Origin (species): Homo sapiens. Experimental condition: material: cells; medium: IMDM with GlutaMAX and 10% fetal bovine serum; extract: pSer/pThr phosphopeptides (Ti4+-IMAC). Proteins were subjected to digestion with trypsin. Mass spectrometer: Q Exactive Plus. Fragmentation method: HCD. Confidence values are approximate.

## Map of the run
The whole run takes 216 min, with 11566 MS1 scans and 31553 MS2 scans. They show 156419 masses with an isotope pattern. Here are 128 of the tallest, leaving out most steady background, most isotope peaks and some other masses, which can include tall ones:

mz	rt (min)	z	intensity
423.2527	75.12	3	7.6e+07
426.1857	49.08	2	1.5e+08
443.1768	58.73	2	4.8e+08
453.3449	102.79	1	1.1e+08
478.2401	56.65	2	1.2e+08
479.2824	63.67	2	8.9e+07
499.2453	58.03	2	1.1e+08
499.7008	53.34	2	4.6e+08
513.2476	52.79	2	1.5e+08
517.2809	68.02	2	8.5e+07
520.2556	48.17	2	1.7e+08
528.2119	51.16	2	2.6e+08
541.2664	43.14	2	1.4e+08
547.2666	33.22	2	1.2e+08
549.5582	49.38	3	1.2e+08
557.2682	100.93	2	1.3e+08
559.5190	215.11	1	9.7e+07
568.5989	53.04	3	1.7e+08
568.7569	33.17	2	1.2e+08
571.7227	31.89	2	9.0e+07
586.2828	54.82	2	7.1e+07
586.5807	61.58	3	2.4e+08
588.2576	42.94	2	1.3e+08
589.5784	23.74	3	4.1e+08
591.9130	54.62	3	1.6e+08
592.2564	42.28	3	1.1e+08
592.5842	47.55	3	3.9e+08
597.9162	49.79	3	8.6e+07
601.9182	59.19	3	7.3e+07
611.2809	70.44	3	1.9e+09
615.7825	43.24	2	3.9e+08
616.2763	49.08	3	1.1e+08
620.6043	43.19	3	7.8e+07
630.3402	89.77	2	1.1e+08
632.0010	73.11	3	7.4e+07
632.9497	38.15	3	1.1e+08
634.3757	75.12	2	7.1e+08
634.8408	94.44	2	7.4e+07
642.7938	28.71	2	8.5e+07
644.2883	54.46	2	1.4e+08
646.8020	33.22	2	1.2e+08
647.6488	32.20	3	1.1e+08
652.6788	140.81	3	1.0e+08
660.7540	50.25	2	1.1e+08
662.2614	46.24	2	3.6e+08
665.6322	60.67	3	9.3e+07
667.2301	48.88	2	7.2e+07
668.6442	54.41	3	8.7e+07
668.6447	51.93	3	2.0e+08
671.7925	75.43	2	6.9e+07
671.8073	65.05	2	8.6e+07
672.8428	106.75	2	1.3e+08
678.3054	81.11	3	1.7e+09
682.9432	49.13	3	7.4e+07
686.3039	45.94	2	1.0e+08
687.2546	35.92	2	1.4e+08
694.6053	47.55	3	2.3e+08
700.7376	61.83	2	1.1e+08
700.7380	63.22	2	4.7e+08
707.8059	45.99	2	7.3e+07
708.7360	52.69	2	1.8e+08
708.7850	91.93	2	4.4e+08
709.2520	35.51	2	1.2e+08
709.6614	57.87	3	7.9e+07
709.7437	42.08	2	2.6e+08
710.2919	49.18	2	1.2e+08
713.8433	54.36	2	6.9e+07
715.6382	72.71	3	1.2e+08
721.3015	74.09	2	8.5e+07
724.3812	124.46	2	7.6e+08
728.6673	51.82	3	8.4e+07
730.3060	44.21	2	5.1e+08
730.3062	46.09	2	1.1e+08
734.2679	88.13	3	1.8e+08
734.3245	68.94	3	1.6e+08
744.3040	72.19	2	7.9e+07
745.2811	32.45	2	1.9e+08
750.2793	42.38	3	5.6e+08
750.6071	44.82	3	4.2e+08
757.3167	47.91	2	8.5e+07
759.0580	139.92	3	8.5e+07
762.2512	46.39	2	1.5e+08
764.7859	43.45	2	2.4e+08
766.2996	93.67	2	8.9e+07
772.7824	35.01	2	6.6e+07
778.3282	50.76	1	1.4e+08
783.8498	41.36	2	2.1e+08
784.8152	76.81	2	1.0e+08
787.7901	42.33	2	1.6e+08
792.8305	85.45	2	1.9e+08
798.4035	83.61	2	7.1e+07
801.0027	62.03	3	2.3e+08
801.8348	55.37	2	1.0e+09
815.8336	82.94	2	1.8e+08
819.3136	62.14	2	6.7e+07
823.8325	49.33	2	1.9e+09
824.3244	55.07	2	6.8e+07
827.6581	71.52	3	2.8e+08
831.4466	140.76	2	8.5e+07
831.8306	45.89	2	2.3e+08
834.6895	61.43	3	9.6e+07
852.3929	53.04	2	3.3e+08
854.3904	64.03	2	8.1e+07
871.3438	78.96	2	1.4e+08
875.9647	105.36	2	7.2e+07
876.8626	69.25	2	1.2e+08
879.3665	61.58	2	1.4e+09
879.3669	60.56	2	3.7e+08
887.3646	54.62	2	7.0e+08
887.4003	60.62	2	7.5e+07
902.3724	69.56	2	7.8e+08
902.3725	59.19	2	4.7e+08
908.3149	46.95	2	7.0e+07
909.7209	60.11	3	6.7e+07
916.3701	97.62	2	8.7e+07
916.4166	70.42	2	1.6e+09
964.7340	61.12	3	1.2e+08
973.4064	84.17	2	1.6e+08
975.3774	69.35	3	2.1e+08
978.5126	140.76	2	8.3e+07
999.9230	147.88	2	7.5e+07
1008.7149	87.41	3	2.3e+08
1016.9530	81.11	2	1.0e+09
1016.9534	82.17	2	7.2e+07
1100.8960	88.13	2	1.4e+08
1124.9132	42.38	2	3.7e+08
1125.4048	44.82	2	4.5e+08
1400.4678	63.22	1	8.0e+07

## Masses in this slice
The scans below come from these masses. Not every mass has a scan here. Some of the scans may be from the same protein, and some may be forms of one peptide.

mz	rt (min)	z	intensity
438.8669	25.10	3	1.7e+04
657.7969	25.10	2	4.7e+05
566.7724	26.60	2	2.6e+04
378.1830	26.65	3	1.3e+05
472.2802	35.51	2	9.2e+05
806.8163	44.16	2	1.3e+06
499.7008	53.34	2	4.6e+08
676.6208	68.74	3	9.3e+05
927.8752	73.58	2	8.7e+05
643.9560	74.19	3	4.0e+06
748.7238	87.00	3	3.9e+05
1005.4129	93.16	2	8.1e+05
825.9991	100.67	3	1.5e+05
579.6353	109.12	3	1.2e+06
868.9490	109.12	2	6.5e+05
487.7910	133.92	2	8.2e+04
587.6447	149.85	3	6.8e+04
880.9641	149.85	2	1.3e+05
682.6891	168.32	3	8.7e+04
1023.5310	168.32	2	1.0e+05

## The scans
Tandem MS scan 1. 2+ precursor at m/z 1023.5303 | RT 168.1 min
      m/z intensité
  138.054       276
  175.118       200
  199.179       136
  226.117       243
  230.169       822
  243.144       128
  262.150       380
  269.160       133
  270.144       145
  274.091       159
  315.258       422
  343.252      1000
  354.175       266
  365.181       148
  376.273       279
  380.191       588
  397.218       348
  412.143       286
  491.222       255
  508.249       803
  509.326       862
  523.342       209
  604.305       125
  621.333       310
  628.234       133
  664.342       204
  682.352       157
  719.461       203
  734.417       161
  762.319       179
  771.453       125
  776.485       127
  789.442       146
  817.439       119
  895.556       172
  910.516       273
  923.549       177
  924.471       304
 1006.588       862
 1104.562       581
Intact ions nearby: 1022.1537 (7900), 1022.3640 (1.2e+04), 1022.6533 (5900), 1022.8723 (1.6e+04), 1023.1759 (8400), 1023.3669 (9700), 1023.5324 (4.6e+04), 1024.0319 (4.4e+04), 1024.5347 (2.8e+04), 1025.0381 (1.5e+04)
Annotation: 924.471: y9; 343.252: b1 +(+229.16)-I; 817.439: b5; 509.326: b3-H3PO4; 719.461: b5-H3PO4; 776.485: b6-H3PO4; 923.549: b7-H3PO4; 1104.562: b8-H2O; 315.258: a1; 789.442: a5; 354.175: internal-PQQ; 380.191: internal-PGPQ; 508.249: internal-PGPQQ; 621.333: internal-PGPQQL; 230.169: intact tag
Sequence: (+229.16)-IPS(+79.97)PIGFTPGPQQLLGD
Est. probability: 85%

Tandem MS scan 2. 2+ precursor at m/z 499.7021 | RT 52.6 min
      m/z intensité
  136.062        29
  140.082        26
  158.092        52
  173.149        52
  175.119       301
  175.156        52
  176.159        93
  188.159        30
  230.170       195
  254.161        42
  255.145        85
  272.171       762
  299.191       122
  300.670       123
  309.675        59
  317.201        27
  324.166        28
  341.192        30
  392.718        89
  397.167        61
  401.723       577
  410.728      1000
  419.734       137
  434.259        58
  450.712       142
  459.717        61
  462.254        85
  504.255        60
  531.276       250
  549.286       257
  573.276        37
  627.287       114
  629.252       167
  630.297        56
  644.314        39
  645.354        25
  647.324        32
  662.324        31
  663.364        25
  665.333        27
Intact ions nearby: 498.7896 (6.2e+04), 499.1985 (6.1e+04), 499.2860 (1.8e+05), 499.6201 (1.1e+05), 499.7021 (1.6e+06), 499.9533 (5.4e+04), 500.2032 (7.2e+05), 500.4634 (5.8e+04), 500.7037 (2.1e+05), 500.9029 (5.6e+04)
Annotation: nothing assigned
Sequence: none found

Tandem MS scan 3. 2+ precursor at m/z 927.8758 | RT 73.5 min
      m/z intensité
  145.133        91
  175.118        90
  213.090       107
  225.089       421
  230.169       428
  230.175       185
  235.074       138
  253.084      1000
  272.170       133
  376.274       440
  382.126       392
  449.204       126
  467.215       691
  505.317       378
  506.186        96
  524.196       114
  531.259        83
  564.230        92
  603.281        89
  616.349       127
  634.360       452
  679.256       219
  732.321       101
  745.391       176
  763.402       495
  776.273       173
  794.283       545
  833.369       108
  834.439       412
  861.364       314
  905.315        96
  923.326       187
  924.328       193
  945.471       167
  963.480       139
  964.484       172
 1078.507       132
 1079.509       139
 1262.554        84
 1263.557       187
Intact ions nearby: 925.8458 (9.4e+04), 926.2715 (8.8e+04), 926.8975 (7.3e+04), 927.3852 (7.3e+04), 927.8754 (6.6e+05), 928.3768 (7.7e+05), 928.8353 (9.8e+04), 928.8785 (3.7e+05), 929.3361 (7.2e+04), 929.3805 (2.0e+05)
Annotation: nothing assigned
Sequence: no peptide assigned

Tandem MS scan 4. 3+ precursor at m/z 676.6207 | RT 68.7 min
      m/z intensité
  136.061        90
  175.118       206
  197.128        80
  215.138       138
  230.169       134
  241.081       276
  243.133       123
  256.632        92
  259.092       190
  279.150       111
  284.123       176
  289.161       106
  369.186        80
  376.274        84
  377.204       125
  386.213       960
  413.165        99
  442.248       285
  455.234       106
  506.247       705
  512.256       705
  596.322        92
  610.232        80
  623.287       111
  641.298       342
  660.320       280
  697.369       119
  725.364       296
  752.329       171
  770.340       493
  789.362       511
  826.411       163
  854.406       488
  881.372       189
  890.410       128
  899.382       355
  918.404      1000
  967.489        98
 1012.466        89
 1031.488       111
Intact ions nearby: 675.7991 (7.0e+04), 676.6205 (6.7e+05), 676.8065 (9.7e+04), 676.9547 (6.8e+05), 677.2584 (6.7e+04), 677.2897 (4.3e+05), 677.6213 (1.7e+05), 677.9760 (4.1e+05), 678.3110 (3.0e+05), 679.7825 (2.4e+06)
Annotation: 175.118: y1 +R; 289.161: y3 +GG; 386.213: y4 +P; 610.232: y6 +GS(+79.97); 377.204: b1 +(+229.16)-M(+15.99); 506.247: b2 +E; 660.320: b4 +PG; 789.362: b5 +E; 918.404: b6 +E; 1031.488: b7 +L; 369.186: y4-NH3; 455.234: y5-H3PO4; 512.256: y6-H3PO4; 256.632: y6-H3PO4++; 641.298: y7-H3PO4; 770.340: y8-H3PO4; 899.382: y9-H3PO4; 1012.466: y10-H3PO4; 442.248: b2-CH4SO; 596.322: b4-CH4SO; 725.364: b5-CH4SO; 854.406: b6-CH4SO; 967.489: b7-CH4SO; 890.410: a6; 215.138: internal-EL-CO; 241.081: internal-EE-H2O; 243.133: internal-EL; 259.092: internal-EE; 284.123: internal-EPG; 413.165: internal-EPGE; 230.169: intact tag
Sequence: (+229.16)-M(+15.99)EPGEELEEEGS(+79.97)PGGR
Est. probability: 99%

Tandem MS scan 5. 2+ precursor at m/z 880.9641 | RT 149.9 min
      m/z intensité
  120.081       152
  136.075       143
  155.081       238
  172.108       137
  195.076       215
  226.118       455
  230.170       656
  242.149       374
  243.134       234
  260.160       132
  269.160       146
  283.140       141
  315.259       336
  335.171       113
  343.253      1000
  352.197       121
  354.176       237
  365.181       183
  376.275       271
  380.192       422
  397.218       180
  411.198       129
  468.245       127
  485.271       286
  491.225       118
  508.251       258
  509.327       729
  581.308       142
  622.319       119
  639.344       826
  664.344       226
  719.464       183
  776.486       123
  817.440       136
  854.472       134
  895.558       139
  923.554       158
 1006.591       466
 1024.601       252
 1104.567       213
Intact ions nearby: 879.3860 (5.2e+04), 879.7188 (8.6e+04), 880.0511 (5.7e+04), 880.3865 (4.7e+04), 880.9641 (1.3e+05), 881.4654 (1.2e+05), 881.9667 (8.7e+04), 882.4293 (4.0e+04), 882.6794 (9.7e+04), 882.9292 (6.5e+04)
Relative to scan 1, this peptide measures about 285.13 Da lighter. Shared peaks include that scan's b1 and b5. Moved by the same mass: that scan's y9 to 639.344 (y6 here).
Annotation: 260.160: y2 +QL; 485.271: y4 +PQ; 639.344: y6 +PG; 343.253: b1 +(+229.16)-I; 817.440: b5; 242.149: y2-H2O; 243.134: y2-NH3; 468.245: y4-NH3; 622.319: y6-NH3; 509.327: b3-H3PO4; 719.464: b5-H3PO4; 776.486: b6-H3PO4; 923.554: b7-H3PO4; 1024.601: b8-H3PO4; 1104.567: b8-H2O; 315.259: a1; 155.081: internal-PG; 226.118: internal-PQ; 283.140: internal-GPQ; 354.176: internal-PQQ; 380.192: internal-PGPQ; 411.198: internal-GPQQ; 508.251: internal-PGPQQ; 120.081: immonium F; 230.170: intact tag
Sequence: (+229.16)-IPS(+79.97)PIGFTPGPQQL
Est. probability: 99%

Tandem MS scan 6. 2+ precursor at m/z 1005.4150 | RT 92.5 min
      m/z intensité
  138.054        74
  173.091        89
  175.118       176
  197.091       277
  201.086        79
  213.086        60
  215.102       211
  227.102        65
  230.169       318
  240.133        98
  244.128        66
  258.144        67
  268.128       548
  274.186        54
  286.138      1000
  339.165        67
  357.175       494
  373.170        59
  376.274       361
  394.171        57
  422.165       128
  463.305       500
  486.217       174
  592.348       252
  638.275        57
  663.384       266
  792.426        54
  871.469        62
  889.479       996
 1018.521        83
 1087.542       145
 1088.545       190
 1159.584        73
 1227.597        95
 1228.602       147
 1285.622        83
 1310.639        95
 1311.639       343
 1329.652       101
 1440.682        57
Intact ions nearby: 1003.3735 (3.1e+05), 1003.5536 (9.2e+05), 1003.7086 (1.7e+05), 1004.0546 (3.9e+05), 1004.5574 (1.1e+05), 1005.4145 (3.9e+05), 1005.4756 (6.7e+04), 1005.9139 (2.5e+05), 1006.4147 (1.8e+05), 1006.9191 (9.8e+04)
Annotation: 376.274: y1 +K(+229.16); 463.305: y2 +S; 592.348: y3 +E; 663.384: y4 +A; 792.426: y5 +E; 889.479: y6 +P; 1018.521: y7 +E; 215.102: b2 +(+42.01)-AT; 286.138: b3 +A; 357.175: b4 +A; 486.217: b5 +E; 871.469: y6-H2O; 1087.542: y8-H3PO4; 197.091: b2-H2O; 268.128: b3-H2O; 339.165: b4-H2O; 258.144: a3; 173.091: internal-TA; 201.086: internal-AE; 227.102: internal-EP; 244.128: internal-TAA; 373.170: internal-TAAE; 230.169: intact tag; 1088.545: y8-H3PO4 13C
Sequence: (+42.01)-ATAAETS(+79.97)AS(+79.97)EPEAESK(+229.16)
Est. probability: 60%
Other candidates: (+42.01)-ATAAET(+79.97)SAS(+79.97)EPEAESK(+229.16) [35%]
Too few site-determining ions to place the modification firmly.

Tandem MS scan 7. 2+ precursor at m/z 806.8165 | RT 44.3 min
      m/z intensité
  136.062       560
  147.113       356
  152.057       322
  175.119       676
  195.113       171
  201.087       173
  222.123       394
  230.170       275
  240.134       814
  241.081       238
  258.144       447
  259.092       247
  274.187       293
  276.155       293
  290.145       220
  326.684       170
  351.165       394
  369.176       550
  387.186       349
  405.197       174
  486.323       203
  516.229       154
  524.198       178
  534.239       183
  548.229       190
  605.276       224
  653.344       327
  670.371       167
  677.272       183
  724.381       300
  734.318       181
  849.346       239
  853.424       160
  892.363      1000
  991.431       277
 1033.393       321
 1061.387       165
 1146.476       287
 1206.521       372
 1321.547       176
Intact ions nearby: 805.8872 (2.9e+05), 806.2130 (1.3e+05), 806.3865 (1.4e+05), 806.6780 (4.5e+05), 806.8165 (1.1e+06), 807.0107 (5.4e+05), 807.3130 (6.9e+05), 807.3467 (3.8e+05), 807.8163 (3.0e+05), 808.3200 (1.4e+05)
Annotation: nothing assigned
Sequence: unidentified

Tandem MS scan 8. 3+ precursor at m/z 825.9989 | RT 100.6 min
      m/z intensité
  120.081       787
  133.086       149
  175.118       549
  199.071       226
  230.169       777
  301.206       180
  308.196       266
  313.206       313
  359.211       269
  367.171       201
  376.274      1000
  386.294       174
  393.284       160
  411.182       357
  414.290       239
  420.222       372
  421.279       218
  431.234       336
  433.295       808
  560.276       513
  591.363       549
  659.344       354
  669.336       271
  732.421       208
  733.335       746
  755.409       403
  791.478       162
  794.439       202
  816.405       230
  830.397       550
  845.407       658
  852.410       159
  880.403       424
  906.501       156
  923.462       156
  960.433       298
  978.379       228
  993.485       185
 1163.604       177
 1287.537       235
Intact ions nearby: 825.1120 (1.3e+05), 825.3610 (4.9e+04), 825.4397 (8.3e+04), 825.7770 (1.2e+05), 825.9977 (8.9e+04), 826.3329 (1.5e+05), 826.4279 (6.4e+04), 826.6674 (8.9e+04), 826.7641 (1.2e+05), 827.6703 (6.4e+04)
Annotation: 175.118: y1 +R; 431.234: y3 +QQ; 560.276: y4 +E; 659.344: y5 +V; 845.407: y7 +GE; 960.433: y8 +D; 301.206: b1 +(+229.16)-A; 978.379: b6; 1287.537: y11-H3PO4; 733.335: b5-H3PO4; 880.403: b6-H3PO4; 993.485: b7-H3PO4; 120.081: immonium F; 230.169: intact tag
Sequence: (+229.16)-ASM(+15.99)S(+79.97)EFLES(+79.97)EDGEVEQQR
Est. probability: 75%
Other candidates: (+229.16)-AS(+79.97)M(+15.99)SEFLES(+79.97)EDGEVEQQR [20%]
Too few site-determining ions to place the modification firmly.

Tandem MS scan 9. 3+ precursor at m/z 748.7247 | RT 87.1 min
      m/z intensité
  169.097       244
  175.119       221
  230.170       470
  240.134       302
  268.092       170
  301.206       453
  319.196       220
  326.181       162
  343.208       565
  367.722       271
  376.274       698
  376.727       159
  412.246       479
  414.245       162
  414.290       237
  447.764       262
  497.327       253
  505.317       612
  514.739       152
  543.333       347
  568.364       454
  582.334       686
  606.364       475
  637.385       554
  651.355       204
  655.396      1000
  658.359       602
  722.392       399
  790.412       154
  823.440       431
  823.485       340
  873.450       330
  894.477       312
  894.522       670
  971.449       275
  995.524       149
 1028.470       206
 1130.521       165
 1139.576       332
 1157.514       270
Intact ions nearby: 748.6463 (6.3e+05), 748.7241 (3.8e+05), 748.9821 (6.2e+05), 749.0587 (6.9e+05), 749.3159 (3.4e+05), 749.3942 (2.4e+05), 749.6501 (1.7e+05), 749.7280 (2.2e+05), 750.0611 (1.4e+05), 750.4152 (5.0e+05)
Annotation: 175.119: y1 +R; 343.208: y3 +PA; 414.245: y4 +A; 582.334: y6 +PA; 301.206: b1 +(+229.16)-A; 497.327: b3 +PV; 568.364: b4 +A; 655.396: b5 +S; 823.485: b7 +PA; 894.522: b8 +A; 326.181: y3-NH3; 651.355: y7-H3PO4; 722.392: y8-H3PO4; 823.440: y9-H3PO4; 894.477: y10-H3PO4; 995.524: y11-H3PO4; 1139.576: y13-H3PO4; 637.385: b5-H2O; 169.097: internal-PA; 240.134: internal-PAA; 230.170: intact tag
Sequence: (+229.16)-APVASPAALGSTATAS(+79.97)PAAPAR
Est. probability: 98%

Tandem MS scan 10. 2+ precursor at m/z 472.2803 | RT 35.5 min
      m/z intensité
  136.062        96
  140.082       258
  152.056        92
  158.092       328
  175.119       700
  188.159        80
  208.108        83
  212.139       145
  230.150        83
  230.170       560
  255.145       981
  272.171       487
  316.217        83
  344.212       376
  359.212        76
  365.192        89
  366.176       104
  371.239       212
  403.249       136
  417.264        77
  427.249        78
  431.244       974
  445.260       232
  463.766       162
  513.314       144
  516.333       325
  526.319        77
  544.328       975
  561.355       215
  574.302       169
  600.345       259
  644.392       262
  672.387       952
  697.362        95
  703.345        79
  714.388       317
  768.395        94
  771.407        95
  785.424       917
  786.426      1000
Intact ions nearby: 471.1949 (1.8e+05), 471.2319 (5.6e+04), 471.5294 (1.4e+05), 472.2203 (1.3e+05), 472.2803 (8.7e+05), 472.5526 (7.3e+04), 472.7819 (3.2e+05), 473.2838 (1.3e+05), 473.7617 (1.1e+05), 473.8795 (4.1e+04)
Annotation: 175.119: y1 +R; 272.171: y2 +P; 513.314: y5 +ALG; 600.345: y6 +S; 344.212: b1 +(+229.16)-N; 431.244: b2 +S; 672.387: b5 +ALG; 158.092: y1-NH3; 255.145: y2-NH3; 316.217: a1; 403.249: a2; 644.392: a5; 463.766: prec-NH3++; 230.170: intact tag
Sequence: (+229.16)-NSALGPR
Est. probability: 65%
Other candidates: (+229.16)-NSLAGPR [25%]
The peaks leave doubt about the order of one residue pair.

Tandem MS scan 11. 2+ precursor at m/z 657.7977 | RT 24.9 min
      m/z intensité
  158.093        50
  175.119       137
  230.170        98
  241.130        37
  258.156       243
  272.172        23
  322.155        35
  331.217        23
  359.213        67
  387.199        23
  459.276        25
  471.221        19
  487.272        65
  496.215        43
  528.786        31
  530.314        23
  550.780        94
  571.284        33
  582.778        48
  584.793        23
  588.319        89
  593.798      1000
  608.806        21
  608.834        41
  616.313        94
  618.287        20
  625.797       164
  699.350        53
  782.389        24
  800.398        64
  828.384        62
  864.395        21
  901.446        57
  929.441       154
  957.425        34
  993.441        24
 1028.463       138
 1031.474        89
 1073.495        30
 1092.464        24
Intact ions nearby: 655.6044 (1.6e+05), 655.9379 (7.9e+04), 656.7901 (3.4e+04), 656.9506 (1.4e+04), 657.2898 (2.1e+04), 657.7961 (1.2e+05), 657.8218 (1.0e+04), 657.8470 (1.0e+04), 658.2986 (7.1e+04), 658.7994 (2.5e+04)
Annotation: 175.119: y1 +R; 322.155: y2 +M(+15.99); 359.213: b1 +(+229.16)-E; 487.272: b2 +Q; 616.313: b3 +E; 864.395: b5 +M(+15.99)T; 993.441: b6 +E; 158.093: y1-NH3; 258.156: y2-CH4SO; 387.199: y3-CH4SO; 699.350: b4-CH4SO; 800.398: b5-CH4SO; 929.441: b6-CH4SO; 331.217: a1; 459.276: a2; 588.319: a3; 625.797: prec-CH4SO++; 230.170: intact tag
Sequence: (+229.16)-EQEM(+15.99)TEM(+15.99)R
Est. probability: 99%

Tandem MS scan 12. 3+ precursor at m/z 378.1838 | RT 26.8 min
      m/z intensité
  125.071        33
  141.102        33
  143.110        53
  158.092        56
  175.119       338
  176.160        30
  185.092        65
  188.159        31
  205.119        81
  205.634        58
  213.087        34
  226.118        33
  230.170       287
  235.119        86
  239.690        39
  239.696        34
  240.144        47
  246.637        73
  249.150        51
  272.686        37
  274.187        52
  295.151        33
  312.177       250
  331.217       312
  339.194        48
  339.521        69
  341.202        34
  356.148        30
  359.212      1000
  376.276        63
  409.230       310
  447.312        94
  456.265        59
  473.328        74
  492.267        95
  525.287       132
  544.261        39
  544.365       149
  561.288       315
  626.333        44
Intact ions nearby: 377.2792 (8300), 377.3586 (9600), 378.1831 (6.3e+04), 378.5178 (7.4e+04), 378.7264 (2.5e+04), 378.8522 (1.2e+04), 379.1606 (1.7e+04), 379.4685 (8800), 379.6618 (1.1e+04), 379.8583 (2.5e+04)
Annotation: 175.119: y1 +R; 312.177: y2 +H; 409.230: y3 +P; 205.119: y3++; 359.212: b1 +(+229.16)-E; 456.265: b2 +P; 158.092: y1-NH3; 295.151: y2-NH3; 492.267: y4-H3PO4; 246.637: y4-H3PO4++; 525.287: b3-H2O; 626.333: b4-H3PO4; 331.217: a1; 185.092: internal-PS; 235.119: internal-PH; 230.170: intact tag
Sequence: (+229.16)-EPST(+79.97)PHR
Est. probability: 95%

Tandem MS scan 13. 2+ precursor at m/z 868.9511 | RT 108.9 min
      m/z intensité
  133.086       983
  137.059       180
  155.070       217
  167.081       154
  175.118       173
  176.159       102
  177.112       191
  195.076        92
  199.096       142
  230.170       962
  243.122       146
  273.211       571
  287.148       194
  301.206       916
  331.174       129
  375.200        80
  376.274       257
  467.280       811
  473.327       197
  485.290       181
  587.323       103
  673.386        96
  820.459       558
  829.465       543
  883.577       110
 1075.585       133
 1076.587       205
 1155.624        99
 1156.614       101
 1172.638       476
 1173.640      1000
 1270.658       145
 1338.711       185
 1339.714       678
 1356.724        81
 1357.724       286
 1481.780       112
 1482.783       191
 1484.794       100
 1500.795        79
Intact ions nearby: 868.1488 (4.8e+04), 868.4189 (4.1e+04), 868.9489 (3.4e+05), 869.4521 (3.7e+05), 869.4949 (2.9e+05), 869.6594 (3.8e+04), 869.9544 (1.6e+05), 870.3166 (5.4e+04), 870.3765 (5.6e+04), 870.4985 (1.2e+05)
Annotation: 175.118: y1 +R; 1075.585: y9; 1172.638: y10 +P; 301.206: b1 +(+229.16)-A; 1155.624: y10-NH3; 1338.711: y12-H3PO4; 467.280: b3-H3PO4; 273.211: a1; 375.200: internal-QVF; 230.170: intact tag
Sequence: (+229.16)-APS(+79.97)PPLSQVFQTR
Est. probability: 90%

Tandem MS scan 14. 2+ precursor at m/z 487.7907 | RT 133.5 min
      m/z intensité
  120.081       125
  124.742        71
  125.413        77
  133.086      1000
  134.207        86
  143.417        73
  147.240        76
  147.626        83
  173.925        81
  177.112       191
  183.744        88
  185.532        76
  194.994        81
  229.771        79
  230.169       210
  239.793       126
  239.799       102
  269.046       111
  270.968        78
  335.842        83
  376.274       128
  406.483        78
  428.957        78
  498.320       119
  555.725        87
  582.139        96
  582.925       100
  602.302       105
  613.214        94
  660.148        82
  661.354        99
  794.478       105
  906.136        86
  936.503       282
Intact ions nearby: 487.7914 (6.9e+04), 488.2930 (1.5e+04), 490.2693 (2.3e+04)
Annotation: nothing assigned
Sequence: unknown

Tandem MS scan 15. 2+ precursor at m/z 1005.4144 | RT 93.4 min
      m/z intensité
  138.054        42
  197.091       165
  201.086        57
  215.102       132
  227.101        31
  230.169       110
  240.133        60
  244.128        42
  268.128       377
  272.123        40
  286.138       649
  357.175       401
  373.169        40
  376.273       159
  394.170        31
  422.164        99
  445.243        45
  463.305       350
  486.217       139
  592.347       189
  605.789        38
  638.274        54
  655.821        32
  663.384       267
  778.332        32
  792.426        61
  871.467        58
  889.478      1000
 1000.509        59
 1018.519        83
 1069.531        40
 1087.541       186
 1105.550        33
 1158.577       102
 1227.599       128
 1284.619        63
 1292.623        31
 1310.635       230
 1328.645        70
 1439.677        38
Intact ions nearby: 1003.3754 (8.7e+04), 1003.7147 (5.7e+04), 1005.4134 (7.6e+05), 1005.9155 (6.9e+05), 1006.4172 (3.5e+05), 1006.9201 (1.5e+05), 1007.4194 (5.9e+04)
Annotation: 376.273: y1 +K(+229.16); 463.305: y2 +S; 592.347: y3 +E; 663.384: y4 +A; 792.426: y5 +E; 889.478: y6 +P; 1018.519: y7 +E; 215.102: b2 +(+42.01)-AT; 286.138: b3 +A; 357.175: b4 +A; 486.217: b5 +E; 871.467: y6-H2O; 1000.509: y7-H2O; 1087.541: y8-H3PO4; 1158.577: y9-H3PO4; 778.332: y12-H3PO4++; 197.091: b2-H2O; 268.128: b3-H2O; 201.086: internal-AE; 227.101: internal-EP; 244.128: internal-TAA; 272.123: internal-AAE; 373.169: internal-TAAE; 230.169: intact tag
Sequence: (+42.01)-ATAAETS(+79.97)AS(+79.97)EPEAESK(+229.16)
Est. probability: 45%
Other candidates: (+42.01)-ATAAET(+79.97)SAS(+79.97)EPEAESK(+229.16) [35%]; (+42.01)-ATAAET(+79.97)S(+79.97)ASEPEAESK(+229.16) [15%]
Too few site-determining ions to place the modification firmly.

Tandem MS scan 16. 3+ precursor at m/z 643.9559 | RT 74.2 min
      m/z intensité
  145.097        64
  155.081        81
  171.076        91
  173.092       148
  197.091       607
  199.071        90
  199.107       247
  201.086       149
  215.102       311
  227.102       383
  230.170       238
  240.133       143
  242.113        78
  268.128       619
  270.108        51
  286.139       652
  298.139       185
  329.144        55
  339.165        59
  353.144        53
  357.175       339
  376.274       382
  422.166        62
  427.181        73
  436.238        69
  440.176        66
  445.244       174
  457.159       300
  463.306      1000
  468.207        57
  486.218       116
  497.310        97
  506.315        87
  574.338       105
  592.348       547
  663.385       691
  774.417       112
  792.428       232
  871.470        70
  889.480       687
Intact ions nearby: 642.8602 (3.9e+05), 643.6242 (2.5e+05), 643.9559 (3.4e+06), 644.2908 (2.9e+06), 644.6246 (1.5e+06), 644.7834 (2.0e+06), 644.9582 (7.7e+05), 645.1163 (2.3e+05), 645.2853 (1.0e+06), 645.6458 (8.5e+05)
Annotation: 376.274: y1 +K(+229.16); 463.306: y2 +S; 592.348: y3 +E; 663.385: y4 +A; 792.428: y5 +E; 889.480: y6 +P; 445.244: y6++; 215.102: b2 +(+42.01)-AT; 286.139: b3 +A; 357.175: b4 +A; 486.218: b5 +E; 574.338: y3-H2O; 774.417: y5-H2O; 871.470: y6-H2O; 436.238: y6-H2O++; 197.091: b2-H2O; 268.128: b3-H2O; 339.165: b4-H2O; 468.207: b5-H2O; 145.097: internal-TA-CO; 155.081: internal-TA-H2O; 173.092: internal-TA; 199.107: internal-EP-CO; 201.086: internal-AE; 227.102: internal-EP; 298.139: internal-PEA; 427.181: internal-EPEA; 230.170: intact tag
Sequence: (+42.01)-ATAAETS(+79.97)ASEPEAESK(+229.16)
Est. probability: 35%
Other candidates: (+42.01)-ATAAETSAS(+79.97)EPEAESK(+229.16) [35%]; (+42.01)-ATAAET(+79.97)SASEPEAESK(+229.16) [25%]
Too few site-determining ions to place the modification firmly.

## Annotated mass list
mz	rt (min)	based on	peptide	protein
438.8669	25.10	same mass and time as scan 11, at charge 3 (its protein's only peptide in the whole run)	(+229.16)-EQEM(+15.99)TEM(+15.99)R	LMNB2 (rests on one peptide)
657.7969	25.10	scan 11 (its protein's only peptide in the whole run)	(+229.16)-EQEM(+15.99)TEM(+15.99)R	LMNB2 (rests on one peptide)
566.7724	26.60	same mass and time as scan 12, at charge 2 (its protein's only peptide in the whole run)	(+229.16)-EPST(+79.97)PHR	CIT (rests on one peptide)
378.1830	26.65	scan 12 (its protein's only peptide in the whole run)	(+229.16)-EPST(+79.97)PHR	CIT (rests on one peptide)
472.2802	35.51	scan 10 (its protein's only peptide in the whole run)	(+229.16)-NSALGPR (uncertain)	ABCB9, if the peptide is right (rests on one peptide)
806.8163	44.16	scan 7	unlabelled	-
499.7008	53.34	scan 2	unlabelled	-
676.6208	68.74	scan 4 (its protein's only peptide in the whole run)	(+229.16)-M(+15.99)EPGEELEEEGS(+79.97)PGGR	C11orf68 (rests on one peptide)
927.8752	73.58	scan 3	unlabelled	-
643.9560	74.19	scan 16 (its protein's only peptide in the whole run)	(+42.01)-ATAAETS(+79.97)ASEPEAESK(+229.16) (site uncertain)	SART3 (rests on one peptide)
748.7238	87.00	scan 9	(+229.16)-APVASPAALGSTATAS(+79.97)PAAPAR	ZNF574
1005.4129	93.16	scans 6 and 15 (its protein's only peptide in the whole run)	(+42.01)-ATAAETS(+79.97)AS(+79.97)EPEAESK(+229.16) (site uncertain)	SART3 (rests on one peptide)
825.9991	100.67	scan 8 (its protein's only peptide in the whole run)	(+229.16)-ASM(+15.99)S(+79.97)EFLES(+79.97)EDGEVEQQR (site uncertain)	SUZ12 (rests on one peptide)
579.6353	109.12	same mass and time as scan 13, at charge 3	(+229.16)-APS(+79.97)PPLSQVFQTR	EIF4ENIF1
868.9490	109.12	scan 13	(+229.16)-APS(+79.97)PPLSQVFQTR	EIF4ENIF1
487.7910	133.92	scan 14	unlabelled	-
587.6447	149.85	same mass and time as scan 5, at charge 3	(+229.16)-IPS(+79.97)PIGFTPGPQQL	EIF4ENIF1
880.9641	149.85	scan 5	(+229.16)-IPS(+79.97)PIGFTPGPQQL	EIF4ENIF1
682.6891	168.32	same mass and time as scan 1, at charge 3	(+229.16)-IPS(+79.97)PIGFTPGPQQLLGD	EIF4ENIF1
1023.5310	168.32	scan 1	(+229.16)-IPS(+79.97)PIGFTPGPQQLLGD	EIF4ENIF1

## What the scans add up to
- Scans 1, 5 and 13: 3 peptides of Eukaryotic translation initiation factor 4E transporter (EIF4ENIF1, Q9NRA8). These scans cover residues 562-574 and 585-601 of its 985 residues.